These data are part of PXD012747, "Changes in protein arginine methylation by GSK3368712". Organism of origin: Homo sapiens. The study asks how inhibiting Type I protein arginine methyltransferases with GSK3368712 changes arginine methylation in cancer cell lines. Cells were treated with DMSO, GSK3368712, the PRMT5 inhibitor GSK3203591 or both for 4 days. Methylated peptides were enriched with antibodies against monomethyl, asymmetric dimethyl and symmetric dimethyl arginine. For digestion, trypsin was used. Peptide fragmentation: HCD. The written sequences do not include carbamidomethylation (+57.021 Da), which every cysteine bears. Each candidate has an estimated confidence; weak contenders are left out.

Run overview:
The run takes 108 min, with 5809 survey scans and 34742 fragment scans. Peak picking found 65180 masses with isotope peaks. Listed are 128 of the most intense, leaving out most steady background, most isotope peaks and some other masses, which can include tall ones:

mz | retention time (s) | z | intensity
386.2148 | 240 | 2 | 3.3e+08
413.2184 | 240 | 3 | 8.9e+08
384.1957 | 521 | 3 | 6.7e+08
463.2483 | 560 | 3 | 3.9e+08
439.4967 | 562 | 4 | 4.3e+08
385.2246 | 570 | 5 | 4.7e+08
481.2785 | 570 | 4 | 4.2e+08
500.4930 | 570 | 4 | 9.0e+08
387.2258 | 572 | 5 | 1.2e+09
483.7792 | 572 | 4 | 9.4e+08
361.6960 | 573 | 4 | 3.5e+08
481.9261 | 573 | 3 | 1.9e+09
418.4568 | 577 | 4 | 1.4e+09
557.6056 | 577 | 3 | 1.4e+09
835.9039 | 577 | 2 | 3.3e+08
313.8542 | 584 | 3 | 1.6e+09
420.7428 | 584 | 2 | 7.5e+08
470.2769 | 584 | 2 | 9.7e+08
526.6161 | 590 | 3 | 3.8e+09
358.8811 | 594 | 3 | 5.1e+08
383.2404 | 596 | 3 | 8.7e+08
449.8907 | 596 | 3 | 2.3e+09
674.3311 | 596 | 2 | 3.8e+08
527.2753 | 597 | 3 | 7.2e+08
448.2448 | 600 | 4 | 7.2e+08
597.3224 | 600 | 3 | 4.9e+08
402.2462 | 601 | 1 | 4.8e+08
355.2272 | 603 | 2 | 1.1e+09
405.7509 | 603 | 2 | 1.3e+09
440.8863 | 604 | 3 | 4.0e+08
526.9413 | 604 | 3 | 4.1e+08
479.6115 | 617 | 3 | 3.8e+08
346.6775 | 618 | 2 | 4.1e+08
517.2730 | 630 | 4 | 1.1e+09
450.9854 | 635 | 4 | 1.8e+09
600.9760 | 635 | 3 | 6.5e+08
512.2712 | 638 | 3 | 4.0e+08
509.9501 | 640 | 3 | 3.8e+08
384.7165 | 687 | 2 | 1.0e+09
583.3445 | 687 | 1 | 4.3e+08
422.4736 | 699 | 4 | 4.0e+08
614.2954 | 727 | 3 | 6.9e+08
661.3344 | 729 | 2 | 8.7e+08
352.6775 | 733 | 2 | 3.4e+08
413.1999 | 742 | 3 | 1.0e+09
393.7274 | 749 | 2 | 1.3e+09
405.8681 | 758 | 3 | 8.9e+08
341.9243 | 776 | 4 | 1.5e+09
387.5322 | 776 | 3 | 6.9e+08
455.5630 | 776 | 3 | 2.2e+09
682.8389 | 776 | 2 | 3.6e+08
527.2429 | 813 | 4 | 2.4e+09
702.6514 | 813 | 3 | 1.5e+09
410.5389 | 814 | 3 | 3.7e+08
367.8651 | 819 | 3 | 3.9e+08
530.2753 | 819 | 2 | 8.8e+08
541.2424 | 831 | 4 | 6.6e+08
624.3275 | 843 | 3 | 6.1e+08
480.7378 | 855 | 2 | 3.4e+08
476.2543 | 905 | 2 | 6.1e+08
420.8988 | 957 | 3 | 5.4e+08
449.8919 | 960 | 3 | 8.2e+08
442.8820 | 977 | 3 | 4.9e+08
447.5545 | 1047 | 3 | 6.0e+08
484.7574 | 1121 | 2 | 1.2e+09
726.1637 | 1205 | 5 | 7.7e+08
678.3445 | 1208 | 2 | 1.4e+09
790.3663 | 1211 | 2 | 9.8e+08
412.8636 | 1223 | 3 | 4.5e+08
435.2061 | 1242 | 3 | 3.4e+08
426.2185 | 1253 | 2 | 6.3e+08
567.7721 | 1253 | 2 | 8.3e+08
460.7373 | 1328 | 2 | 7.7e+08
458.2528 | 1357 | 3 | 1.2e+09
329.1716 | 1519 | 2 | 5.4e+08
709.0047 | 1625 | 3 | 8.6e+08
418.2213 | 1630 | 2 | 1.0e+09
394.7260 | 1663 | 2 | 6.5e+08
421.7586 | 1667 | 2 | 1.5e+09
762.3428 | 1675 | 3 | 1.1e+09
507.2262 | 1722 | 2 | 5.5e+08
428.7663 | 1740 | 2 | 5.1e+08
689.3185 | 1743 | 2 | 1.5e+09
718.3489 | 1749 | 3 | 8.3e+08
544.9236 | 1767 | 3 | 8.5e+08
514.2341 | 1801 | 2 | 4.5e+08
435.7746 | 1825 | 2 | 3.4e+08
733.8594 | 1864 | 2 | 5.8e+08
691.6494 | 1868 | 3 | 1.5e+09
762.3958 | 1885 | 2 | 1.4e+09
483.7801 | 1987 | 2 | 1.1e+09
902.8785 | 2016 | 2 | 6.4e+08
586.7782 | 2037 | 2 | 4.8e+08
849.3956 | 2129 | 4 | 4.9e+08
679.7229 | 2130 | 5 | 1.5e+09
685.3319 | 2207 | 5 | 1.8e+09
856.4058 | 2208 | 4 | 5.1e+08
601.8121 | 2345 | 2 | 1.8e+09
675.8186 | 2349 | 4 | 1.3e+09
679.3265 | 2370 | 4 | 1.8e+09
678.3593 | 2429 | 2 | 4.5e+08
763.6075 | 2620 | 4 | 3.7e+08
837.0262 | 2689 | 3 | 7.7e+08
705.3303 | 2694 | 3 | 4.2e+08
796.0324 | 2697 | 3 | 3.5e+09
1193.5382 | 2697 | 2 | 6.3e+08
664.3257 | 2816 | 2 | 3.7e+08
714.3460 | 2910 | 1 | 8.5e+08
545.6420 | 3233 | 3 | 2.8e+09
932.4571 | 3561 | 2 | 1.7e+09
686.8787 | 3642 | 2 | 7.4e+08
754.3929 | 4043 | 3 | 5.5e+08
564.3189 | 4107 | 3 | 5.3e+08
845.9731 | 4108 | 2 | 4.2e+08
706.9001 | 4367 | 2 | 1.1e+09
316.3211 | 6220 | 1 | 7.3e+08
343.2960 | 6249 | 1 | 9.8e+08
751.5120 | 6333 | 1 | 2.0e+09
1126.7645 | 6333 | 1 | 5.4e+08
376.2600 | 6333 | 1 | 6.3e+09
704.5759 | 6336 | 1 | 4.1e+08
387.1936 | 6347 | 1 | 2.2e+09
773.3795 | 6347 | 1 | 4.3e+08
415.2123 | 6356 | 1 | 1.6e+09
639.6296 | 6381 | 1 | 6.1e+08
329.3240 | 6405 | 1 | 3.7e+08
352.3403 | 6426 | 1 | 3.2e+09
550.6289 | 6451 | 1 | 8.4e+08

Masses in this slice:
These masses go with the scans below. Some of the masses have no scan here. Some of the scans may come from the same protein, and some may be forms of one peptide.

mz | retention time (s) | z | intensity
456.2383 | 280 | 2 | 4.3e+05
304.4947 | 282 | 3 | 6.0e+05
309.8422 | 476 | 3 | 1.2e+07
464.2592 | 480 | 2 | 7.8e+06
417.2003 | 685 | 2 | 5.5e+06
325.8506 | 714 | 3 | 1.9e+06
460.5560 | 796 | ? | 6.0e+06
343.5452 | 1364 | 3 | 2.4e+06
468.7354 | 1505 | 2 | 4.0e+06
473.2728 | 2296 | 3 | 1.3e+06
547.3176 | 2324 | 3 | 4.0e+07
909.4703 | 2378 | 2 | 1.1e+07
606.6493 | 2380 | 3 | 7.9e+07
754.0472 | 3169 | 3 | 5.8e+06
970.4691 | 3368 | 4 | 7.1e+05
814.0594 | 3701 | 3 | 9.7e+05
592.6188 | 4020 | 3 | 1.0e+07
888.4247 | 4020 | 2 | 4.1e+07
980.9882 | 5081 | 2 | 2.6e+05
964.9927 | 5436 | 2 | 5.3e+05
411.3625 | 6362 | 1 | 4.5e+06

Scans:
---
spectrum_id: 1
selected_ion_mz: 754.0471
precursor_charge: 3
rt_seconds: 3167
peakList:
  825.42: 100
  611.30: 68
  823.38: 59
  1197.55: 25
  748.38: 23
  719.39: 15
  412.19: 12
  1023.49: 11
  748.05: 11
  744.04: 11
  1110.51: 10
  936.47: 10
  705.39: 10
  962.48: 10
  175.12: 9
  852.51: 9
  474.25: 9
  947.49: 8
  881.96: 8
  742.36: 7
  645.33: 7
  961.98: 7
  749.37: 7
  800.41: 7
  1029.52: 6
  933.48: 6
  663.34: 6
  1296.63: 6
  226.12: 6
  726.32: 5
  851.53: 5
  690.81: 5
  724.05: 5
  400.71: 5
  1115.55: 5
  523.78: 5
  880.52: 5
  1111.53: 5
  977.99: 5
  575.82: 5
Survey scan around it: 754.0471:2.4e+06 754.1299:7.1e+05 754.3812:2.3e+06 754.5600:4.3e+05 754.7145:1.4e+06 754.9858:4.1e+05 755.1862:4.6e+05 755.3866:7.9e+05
Leading candidate: SR[Methyl]GR[Methyl]GFQFVSSSLPDICYR
Reliability: likely
Not ruled out: none found
Protein: a variant or close relative of CCHC-type zinc finger nucleic acid binding protein (CNBP, P62633), if the peptide is right
What each peak is:
mz,ion
175.12,y(1)
611.30,y(4)
726.32,y(5)
823.38,y(6)
412.19,y(6)^2
1023.49,y(8)
1197.55,y(10)
1296.63,y(11)
719.39,b(13)^2
825.42,b(15)^2
881.96,b(16)^2
961.98,b(17)^2
800.41,b(7)-NH3
400.71,b(7)-NH3^2
947.49,b(8)-NH3
474.25,b(8)-NH3^2
523.78,b(9)-NH3^2
748.05,parent-H2O^3
748.38,parent-NH3^3
962.48,b(17)^2 13C

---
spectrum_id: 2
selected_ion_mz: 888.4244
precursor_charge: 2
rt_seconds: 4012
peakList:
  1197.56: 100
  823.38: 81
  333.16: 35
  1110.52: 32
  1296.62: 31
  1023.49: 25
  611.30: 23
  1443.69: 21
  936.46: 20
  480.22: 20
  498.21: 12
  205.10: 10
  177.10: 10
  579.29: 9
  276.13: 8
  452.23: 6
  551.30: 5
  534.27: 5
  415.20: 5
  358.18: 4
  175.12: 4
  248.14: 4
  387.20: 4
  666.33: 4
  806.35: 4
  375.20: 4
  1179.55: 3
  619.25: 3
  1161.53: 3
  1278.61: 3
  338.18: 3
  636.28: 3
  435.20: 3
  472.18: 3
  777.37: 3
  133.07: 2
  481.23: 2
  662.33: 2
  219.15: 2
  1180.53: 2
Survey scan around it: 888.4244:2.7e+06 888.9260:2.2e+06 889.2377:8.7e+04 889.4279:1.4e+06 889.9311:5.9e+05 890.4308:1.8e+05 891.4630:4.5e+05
Leading candidate: GFQFVSSSLPDICYR
Reliability: confident
Not ruled out: none found
Protein: CCHC-type zinc finger nucleic acid binding protein (CNBP, P62633)
What each peak is:
mz,ion
175.12,y(1)
338.18,y(2)
498.21,y(3)
611.30,y(4)
823.38,y(6)
936.46,y(7)
1023.49,y(8)
1110.52,y(9)
1197.56,y(10)
1296.62,y(11)
1443.69,y(12)
205.10,b(2)
333.16,b(3)
480.22,b(4)
579.29,b(5)
666.33,b(6)
806.35,y(6)-NH3
1179.55,y(10)-H2O
1180.53,y(10)-NH3
1278.61,y(11)-H2O
777.37,y(13)-H2O^2
177.10,a(2)
452.23,a(4)
551.30,a(5)
248.14,FQ-CO internal
276.13,FQ internal
375.20,QFV internal

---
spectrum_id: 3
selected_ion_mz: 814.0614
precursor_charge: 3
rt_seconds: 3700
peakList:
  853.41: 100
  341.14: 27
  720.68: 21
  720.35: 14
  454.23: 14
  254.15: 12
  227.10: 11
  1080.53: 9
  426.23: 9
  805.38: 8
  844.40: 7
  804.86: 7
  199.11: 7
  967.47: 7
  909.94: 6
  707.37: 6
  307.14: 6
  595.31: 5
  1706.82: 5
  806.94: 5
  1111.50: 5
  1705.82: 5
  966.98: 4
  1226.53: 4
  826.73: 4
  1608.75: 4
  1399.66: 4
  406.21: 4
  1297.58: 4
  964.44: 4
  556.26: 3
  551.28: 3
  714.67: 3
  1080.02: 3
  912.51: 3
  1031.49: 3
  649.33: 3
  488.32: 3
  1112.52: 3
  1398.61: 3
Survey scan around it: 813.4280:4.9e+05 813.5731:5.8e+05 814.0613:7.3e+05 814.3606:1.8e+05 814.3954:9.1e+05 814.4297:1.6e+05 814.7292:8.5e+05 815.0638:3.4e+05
Leading candidate: D[Dehydrated]AIPENLPPLTADFAEDKDVCK
Reliability: probable
Not ruled out: none found
Protein: Albumin (ALB, P02769, Bos taurus), a common contaminant
What each peak is:
mz,ion
307.14,y(2)
406.21,y(3)
649.33,y(5)
964.44,y(8)
1111.50,y(9)
556.26,y(9)^2
1226.53,y(10)
1297.58,y(11)
1398.61,y(12)
1608.75,y(14)
1705.82,y(15)
853.41,y(15)^2
909.94,y(16)^2
966.98,y(17)^2
1031.49,y(18)^2
1080.02,y(19)^2
720.35,y(19)^3
844.40,y(15)-H2O^2
254.15,a(3)
199.11,PE-CO internal
227.10,PE internal
341.14,PEN internal
454.23,IPEN internal
551.28,PENLP internal
595.31,PPLTAD internal
720.68,y(19)^3 13C
967.47,y(17)^2 13C
1706.82,y(15) 13C

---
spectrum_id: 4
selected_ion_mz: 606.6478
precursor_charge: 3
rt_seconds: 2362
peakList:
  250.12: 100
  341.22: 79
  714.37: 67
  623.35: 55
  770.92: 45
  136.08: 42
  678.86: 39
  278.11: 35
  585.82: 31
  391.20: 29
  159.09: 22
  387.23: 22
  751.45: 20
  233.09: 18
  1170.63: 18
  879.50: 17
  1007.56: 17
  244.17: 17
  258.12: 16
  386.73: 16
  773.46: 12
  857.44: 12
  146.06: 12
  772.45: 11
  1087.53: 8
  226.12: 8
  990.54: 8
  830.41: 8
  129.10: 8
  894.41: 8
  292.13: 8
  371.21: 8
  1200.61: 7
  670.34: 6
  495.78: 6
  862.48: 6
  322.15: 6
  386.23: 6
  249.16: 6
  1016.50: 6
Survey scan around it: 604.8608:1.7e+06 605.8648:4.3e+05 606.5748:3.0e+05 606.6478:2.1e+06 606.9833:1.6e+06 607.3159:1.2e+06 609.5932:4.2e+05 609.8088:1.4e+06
Leading candidate: NYLAWYQQKPGQPPK
Reliability: confident
Not ruled out: none found
Protein: Immunoglobulin kappa variable 4-1 (IGKV4-1, P06312)
What each peak is:
mz,ion
244.17,y(2)
341.22,y(3)
623.35,y(6)
751.45,y(7)
879.50,y(8)
1007.56,y(9)
1170.63,y(10)
585.82,y(10)^2
678.86,y(11)^2
714.37,y(12)^2
770.92,y(13)^2
278.11,b(2)
391.20,b(3)
129.10,y(1)-H2O
862.48,y(8)-NH3
990.54,y(9)-NH3
495.78,y(9)-NH3^2
670.34,y(11)-NH3^2
250.12,a(2)
226.12,QP internal
258.12,AW internal
292.13,YQ internal
371.21,LAW internal
136.08,imm(Y)
159.09,imm(W)

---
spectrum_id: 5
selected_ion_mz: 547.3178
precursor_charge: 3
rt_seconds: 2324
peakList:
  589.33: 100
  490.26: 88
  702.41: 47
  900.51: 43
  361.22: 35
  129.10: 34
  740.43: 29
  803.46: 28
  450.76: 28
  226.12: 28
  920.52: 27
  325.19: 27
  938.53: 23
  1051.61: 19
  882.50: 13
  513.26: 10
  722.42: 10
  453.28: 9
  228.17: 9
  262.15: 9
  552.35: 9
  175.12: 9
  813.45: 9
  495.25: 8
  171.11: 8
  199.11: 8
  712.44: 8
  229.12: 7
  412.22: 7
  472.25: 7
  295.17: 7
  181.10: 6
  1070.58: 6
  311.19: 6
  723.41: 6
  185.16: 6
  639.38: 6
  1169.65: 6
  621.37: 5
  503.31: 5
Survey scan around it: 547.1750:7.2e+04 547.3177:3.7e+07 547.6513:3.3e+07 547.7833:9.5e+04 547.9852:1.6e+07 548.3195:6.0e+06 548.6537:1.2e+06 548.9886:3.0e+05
Leading candidate: KVPQVSTPTLVEVSR
Reliability: confident
Not ruled out: none found
Protein: Albumin (ALB, P02769, Bos taurus), a common contaminant
What each peak is:
mz,ion
175.12,y(1)
262.15,y(2)
361.22,y(3)
490.26,y(4)
589.33,y(5)
295.17,y(5)^2
702.41,y(6)
803.46,y(7)
900.51,y(8)
450.76,y(8)^2
228.17,b(2)
453.28,b(4)
552.35,b(5)
639.38,b(6)
740.43,b(7)
938.53,b(9)
1051.61,b(10)
472.25,y(4)-H2O
882.50,y(8)-H2O
1070.58,y(10)-H2O
1169.65,y(11)-H2O
621.37,b(6)-H2O
311.19,b(6)-H2O^2
722.42,b(7)-H2O
920.52,b(9)-H2O
712.44,a(7)
171.11,TP-CO internal
181.10,TP-H2O internal
199.11,TP internal
226.12,PQ internal
229.12,VE internal
325.19,VPQ internal
412.22,PQVS internal
513.26,PQVST internal

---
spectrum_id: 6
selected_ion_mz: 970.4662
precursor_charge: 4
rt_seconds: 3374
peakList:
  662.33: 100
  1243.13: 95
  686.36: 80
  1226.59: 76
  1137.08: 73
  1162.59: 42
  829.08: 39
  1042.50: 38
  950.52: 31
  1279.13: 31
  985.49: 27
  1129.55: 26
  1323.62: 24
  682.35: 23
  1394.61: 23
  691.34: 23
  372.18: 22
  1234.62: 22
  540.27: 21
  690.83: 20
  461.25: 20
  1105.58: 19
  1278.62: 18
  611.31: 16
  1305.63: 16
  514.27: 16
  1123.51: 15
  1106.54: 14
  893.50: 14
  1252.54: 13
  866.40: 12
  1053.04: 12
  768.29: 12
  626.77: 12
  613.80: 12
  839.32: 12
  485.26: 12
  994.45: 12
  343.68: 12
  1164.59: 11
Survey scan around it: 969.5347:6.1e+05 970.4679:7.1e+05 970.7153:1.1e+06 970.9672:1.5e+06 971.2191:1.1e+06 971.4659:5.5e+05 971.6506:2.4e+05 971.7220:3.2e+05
Leading candidate: EELLSFM[Oxidation]GAEEAAPDPAGVGR[Methyl]GGGVAGPPSGGGGQPQWQK
Reliability: probable
Not ruled out: none found
Protein: SH2B adapter protein 1 (SH2B1, Q9NRF2)
What each peak is:
mz,ion
461.25,y(3)
686.36,y(5)
343.68,y(5)^2
985.49,y(9)
1042.50,y(10)
1226.59,y(12)
613.80,y(12)^2
662.33,y(13)^2
690.83,y(14)^2
1053.04,y(23)^2
1137.08,y(25)^2
1243.13,y(27)^2
829.08,y(27)^3
372.18,b(3)
485.26,b(4)
866.40,b(7)
994.45,b(9)
1123.51,b(10)
1252.54,b(11)
1394.61,b(13)
1305.63,y(13)-H2O
1234.62,y(27)-NH3^2
691.34,y(14)^2 13C

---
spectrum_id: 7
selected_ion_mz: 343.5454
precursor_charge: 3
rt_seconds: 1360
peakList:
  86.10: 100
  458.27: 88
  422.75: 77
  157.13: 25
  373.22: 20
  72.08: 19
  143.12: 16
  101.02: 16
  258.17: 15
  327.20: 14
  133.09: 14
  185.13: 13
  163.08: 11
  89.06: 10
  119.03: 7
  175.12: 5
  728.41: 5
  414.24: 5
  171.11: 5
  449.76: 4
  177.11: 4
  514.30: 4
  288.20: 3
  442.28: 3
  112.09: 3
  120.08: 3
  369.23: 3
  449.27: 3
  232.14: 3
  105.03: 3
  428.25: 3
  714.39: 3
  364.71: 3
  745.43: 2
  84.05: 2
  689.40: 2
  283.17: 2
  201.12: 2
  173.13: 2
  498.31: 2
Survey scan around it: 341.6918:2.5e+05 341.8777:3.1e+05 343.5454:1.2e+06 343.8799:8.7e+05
Leading candidate: LAVTELR[Methyl]GR
Reliability: confident
Not ruled out: none found
Protein: Peroxisomal ATPase PEX6 (PEX6, Q13608)
What each peak is:
mz,ion
175.12,y(1)
232.14,y(2)
258.17,y(4)^2
745.43,y(6)
373.22,y(6)^2
422.75,y(7)^2
458.27,y(8)^2
185.13,b(2)
498.31,y(4)-NH3
728.41,y(6)-NH3
364.71,y(6)-NH3^2
414.24,y(7)-NH3^2
449.27,y(8)-H2O^2
449.76,y(8)-NH3^2
157.13,a(2)
143.12,AV-CO internal
171.11,AV internal
173.13,VT-CO internal
201.12,VT internal
514.30,TELR[Methyl] internal
72.08,imm(V)
84.05,imm(E-H2O)
86.10,imm(L/I)
112.09,imm(R-NH3)

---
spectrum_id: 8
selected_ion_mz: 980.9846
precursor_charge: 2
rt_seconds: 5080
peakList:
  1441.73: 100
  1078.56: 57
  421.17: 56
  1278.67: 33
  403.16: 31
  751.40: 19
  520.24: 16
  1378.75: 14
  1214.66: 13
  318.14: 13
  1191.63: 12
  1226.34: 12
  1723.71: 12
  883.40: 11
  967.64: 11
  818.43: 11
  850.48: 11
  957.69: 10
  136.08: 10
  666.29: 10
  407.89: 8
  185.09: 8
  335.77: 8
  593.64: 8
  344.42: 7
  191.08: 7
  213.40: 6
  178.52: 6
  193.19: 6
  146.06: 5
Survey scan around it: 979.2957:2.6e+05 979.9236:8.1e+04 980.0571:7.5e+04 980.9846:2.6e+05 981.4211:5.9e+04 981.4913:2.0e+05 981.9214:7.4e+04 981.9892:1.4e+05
Leading candidate: TTW[Dioxidation]VYSINNVLM[Oxidation]SLSGK
Reliability: possible
Not ruled out: none found
Protein: Mitogen-activated protein kinase kinase kinase kinase 1 (MAP4K1, Q92918), if the peptide is right
What each peak is:
mz,ion
751.40,y(7)
850.48,y(8)
1078.56,y(10)
1191.63,y(11)
1278.67,y(12)
1441.73,y(13)
421.17,b(3)
520.24,b(4)
883.40,b(7)
1214.66,y(12)-CH4SO
185.09,b(2)-H2O
403.16,b(3)-H2O
318.14,W[Dioxidation]V internal
136.08,imm(Y)

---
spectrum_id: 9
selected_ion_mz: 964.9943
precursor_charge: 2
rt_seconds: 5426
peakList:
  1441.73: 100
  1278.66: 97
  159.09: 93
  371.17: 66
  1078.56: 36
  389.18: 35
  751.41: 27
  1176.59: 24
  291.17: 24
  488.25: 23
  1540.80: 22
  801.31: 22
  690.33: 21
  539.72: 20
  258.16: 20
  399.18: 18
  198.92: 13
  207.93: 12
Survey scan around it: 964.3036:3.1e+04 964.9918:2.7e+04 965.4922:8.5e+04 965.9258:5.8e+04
Leading candidate: TTWVYSINNVLM[Oxidation]SLSGK
Reliability: probable
Not ruled out: none found
Protein: Mitogen-activated protein kinase kinase kinase kinase 1 (MAP4K1, Q92918)
What each peak is:
mz,ion
291.17,y(3)
751.41,y(7)
1078.56,y(10)
1278.66,y(12)
1441.73,y(13)
1540.80,y(14)
389.18,b(3)
488.25,b(4)
371.17,b(3)-H2O
159.09,imm(W)

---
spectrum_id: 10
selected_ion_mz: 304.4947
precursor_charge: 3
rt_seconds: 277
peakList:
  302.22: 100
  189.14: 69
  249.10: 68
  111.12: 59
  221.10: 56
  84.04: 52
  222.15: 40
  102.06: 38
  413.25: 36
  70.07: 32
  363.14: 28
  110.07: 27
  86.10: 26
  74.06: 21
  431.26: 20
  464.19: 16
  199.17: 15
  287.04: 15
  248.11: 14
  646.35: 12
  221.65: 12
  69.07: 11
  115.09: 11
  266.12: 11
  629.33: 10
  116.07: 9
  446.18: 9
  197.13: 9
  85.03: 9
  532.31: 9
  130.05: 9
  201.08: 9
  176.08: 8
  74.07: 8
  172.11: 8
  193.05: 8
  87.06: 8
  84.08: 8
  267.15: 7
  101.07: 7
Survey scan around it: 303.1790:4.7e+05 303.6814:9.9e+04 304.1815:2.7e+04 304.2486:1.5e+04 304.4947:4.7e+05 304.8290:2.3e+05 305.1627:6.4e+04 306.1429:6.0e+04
Leading candidate: QHNTEIR[Methyl]
Reliability: confident
Not ruled out: none found
Protein: FK506-binding protein 15 (FKBP15, Q5T1M5)
What each peak is:
mz,ion
189.14,y(1)
302.22,y(2)
431.26,y(3)
532.31,y(4)
646.35,y(5)
266.12,b(2)
172.11,y(1)-NH3
413.25,y(3)-H2O
629.33,y(5)-NH3
248.11,b(2)-H2O
249.10,b(2)-NH3
363.14,b(3)-NH3
464.19,b(4)-NH3
101.07,a(1)
74.06,imm(T)
84.04,imm(E-H2O)
86.10,imm(L/I)
87.06,imm(N)
102.06,imm(E)
110.07,imm(H)

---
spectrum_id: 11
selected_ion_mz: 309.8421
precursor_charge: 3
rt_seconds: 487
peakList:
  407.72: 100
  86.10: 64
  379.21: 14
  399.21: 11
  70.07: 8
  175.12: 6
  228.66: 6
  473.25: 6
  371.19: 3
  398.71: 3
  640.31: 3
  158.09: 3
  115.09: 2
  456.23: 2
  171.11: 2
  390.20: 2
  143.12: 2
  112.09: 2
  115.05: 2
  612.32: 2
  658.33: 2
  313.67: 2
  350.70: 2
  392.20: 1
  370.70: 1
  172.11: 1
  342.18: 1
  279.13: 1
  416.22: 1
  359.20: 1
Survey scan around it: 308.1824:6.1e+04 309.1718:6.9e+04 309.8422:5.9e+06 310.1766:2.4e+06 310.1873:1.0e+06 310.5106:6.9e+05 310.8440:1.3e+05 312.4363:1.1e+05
Leading candidate: LGGGR[Methyl]GGPSR
Reliability: confident
Not ruled out: none found
Protein: Zinc finger protein 428 (ZNF428, Q96B54)
What each peak is:
mz,ion
175.12,y(1)
359.20,y(3)
416.22,y(4)
473.25,y(5)
350.70,y(7)^2
379.21,y(8)^2
407.72,y(9)^2
171.11,b(2)
158.09,y(1)-NH3
313.67,y(6)-NH3^2
370.70,y(8)-NH3^2
398.71,y(9)-H2O^2
143.12,a(2)
115.05,GG internal
70.07,imm(P)
86.10,imm(L/I)
112.09,imm(R-NH3)

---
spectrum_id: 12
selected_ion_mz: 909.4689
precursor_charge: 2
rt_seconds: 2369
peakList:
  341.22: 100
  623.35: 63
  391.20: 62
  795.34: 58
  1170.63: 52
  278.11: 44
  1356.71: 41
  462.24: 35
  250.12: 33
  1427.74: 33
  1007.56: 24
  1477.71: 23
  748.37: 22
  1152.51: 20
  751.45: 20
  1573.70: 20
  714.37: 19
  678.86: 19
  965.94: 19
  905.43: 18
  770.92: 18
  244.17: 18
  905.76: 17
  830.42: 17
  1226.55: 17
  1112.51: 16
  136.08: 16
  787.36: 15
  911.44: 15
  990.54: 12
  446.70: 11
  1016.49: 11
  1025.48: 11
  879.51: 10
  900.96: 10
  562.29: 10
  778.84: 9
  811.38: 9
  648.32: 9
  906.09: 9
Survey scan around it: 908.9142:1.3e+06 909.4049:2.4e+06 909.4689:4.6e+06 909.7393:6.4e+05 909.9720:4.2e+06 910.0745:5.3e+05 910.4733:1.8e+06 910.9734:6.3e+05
Same neutral mass as scan 4, at another charge and at about the same time. Shared peaks include scan 4's y(6), y(7), y(8), y(9), y(10), y(11)^2, y(12)^2 and y(13)^2.
Leading candidate: NYLAWYQQKPGQPPK
Reliability: confident
Not ruled out: none found
Protein: Immunoglobulin kappa variable 4-1 (IGKV4-1, P06312)
What each peak is:
mz,ion
244.17,y(2)
341.22,y(3)
623.35,y(6)
751.45,y(7)
879.51,y(8)
1007.56,y(9)
1170.63,y(10)
1356.71,y(11)
678.86,y(11)^2
1427.74,y(12)
714.37,y(12)^2
770.92,y(13)^2
278.11,b(2)
391.20,b(3)
462.24,b(4)
648.32,b(5)
811.38,b(6)
1477.71,b(12)
990.54,y(9)-NH3
250.12,a(2)
900.96,parent-NH3^2
136.08,imm(Y)

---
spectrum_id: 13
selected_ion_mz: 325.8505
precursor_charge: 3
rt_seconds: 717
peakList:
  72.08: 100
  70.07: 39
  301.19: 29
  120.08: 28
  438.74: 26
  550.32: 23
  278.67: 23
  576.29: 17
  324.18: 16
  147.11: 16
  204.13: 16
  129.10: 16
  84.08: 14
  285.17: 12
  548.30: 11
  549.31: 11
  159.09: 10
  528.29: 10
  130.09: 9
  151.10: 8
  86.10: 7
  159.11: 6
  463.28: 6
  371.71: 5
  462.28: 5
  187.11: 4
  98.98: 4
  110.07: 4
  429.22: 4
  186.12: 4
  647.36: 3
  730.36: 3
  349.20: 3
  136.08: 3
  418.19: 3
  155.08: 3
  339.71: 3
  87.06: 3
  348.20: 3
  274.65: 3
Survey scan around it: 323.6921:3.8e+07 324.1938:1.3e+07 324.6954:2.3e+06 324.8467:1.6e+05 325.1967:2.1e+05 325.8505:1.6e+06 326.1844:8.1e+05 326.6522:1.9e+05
Leading candidate: VGR[Methyl]GSGFPGK
Reliability: confident
Not ruled out: none found
Protein: Histone-lysine N-methyltransferase 2C (KMT2C, Q8NEZ4)
What each peak is:
mz,ion
147.11,y(1)
204.13,y(2)
301.19,y(3)
151.10,y(3)^2
438.74,y(9)^2
528.29,b(6)
130.09,y(1)-NH3
186.12,y(2)-H2O
187.11,y(2)-NH3
129.10,a(2)
155.08,PG internal
285.17,GR[Methyl]G internal
70.07,imm(P)
72.08,imm(V)
84.08,imm(K-NH3)
120.08,imm(F)

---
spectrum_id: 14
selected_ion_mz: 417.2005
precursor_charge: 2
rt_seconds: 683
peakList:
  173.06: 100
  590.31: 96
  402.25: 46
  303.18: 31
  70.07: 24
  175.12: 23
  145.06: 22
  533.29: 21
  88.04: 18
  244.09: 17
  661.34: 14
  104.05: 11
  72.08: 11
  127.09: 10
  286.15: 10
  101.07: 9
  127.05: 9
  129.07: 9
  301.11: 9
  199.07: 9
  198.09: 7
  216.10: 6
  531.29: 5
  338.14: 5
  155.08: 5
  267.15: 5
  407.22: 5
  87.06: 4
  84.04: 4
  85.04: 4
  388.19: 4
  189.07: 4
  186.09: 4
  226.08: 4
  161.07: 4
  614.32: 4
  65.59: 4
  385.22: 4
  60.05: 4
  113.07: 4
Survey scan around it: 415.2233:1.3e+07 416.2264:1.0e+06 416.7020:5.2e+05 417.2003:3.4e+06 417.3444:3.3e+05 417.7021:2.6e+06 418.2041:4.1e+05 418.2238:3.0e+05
Leading candidate: DGAGMVQR
Reliability: confident
Not ruled out: none found
Protein: SH2B adapter protein 1 (SH2B1, Q9NRF2)
What each peak is:
mz,ion
175.12,y(1)
303.18,y(2)
402.25,y(3)
533.29,y(4)
267.15,y(4)^2
590.31,y(5)
661.34,y(6)
173.06,b(2)
244.09,b(3)
301.11,b(4)
286.15,y(2)-NH3
385.22,y(3)-NH3
226.08,b(3)-H2O
88.04,a(1)
145.06,a(2)
216.10,a(3)
129.07,GA internal
161.07,GM-CO internal
186.09,GAG internal
189.07,GM internal
72.08,imm(V)
84.04,imm(Q-NH3)
101.07,imm(Q)
104.05,imm(M)

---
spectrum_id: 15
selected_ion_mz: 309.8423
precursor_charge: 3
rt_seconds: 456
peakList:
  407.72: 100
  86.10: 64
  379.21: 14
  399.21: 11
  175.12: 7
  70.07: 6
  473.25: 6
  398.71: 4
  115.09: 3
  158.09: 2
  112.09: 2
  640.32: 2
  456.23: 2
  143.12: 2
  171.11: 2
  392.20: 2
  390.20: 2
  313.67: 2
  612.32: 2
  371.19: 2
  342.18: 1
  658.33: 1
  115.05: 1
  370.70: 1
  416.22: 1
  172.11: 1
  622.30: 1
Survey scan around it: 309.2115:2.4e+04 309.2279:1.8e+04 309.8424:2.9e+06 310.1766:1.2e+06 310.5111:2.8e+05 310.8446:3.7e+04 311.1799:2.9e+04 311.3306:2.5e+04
The same precursor as scan 11. The peaks in common include scan 11's b(2), y(1), y(4), y(5), y(8)^2 and y(9)^2.
Leading candidate: LGGGR[Methyl]GGPSR
Reliability: confident
Not ruled out: none found
Protein: Zinc finger protein 428 (ZNF428, Q96B54)
What each peak is:
mz,ion
175.12,y(1)
416.22,y(4)
473.25,y(5)
379.21,y(8)^2
407.72,y(9)^2
171.11,b(2)
158.09,y(1)-NH3
313.67,y(6)-NH3^2
370.70,y(8)-NH3^2
398.71,y(9)-H2O^2
143.12,a(2)
115.05,GG internal
70.07,imm(P)
86.10,imm(L/I)
112.09,imm(R-NH3)

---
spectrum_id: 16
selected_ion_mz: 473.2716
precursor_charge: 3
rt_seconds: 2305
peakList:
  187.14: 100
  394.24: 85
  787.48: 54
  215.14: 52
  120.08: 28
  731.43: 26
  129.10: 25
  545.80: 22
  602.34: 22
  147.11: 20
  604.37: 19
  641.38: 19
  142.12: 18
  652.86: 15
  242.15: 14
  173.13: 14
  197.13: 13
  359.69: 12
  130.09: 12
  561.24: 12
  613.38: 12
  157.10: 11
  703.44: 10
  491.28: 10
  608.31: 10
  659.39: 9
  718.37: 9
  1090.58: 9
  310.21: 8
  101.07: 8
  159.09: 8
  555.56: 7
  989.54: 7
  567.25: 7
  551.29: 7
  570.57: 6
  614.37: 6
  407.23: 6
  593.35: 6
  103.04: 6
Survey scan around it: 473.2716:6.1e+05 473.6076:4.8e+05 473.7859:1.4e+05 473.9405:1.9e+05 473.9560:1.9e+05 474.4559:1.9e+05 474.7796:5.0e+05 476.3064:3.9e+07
Leading candidate: ITLTSDPR[Methyl]LPYK
Reliability: confident
Not ruled out: none found
Protein: Ubiquitin-fold modifier 1 (UFM1, P61960)
What each peak is:
mz,ion
147.11,y(1)
407.23,y(3)
787.48,y(6)
394.24,y(6)^2
989.54,y(8)
1090.58,y(9)
545.80,y(9)^2
602.34,y(10)^2
652.86,y(11)^2
215.14,b(2)
129.10,y(1)-H2O
130.09,y(1)-NH3
197.13,b(2)-H2O
310.21,b(3)-H2O
187.14,a(2)
641.38,PR[Methyl]LPY internal

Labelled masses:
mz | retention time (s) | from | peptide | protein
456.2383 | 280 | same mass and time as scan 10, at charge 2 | QHNTEIR[Methyl] | FKBP15
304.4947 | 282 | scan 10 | QHNTEIR[Methyl] | FKBP15
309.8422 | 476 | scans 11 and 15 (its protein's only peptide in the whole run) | LGGGR[Methyl]GGPSR | ZNF428 (rests on one peptide)
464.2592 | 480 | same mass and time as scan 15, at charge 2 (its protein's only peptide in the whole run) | LGGGR[Methyl]GGPSR | ZNF428 (rests on one peptide)
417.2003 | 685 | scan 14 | DGAGMVQR | SH2B1
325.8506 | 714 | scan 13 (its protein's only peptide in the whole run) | VGR[Methyl]GSGFPGK | KMT2C (rests on one peptide)
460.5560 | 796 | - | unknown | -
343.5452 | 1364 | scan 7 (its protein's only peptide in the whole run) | LAVTELR[Methyl]GR | PEX6 (rests on one peptide)
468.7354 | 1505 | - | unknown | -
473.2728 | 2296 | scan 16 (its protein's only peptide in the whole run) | ITLTSDPR[Methyl]LPYK | UFM1 (rests on one peptide)
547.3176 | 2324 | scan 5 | KVPQVSTPTLVEVSR | ALB of Bos taurus, a contaminant
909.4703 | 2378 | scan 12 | NYLAWYQQKPGQPPK | IGKV4-1
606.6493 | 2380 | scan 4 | NYLAWYQQKPGQPPK | IGKV4-1
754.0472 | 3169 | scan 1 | SR[Methyl]GR[Methyl]GFQFVSSSLPDICYR (uncertain) | a variant or close relative of CNBP, if the peptide is right
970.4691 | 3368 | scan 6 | EELLSFM[Oxidation]GAEEAAPDPAGVGR[Methyl]GGGVAGPPSGGGGQPQWQK | SH2B1
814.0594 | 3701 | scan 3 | D[Dehydrated]AIPENLPPLTADFAEDKDVCK | ALB of Bos taurus, a contaminant
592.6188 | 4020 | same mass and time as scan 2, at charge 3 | GFQFVSSSLPDICYR | CNBP
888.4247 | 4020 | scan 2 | GFQFVSSSLPDICYR | CNBP
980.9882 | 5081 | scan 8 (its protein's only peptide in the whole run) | TTW[Dioxidation]VYSINNVLM[Oxidation]SLSGK (only a guess) | MAP4K1, if the peptide is right (rests on one peptide)
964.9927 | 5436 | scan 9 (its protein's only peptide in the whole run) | TTWVYSINNVLM[Oxidation]SLSGK | MAP4K1 (rests on one peptide)
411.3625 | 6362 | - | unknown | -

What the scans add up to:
- Scans 3 and 5: 2 peptides of Albumin (ALB, P02769, Bos taurus), a common contaminant. These scans cover residues 319-340 and 437-451 of its 607 residues.
- Scans 6 and 14: 2 peptides of SH2B adapter protein 1 (SH2B1, Q9NRF2). These scans cover residues 242-289 of its 756 residues.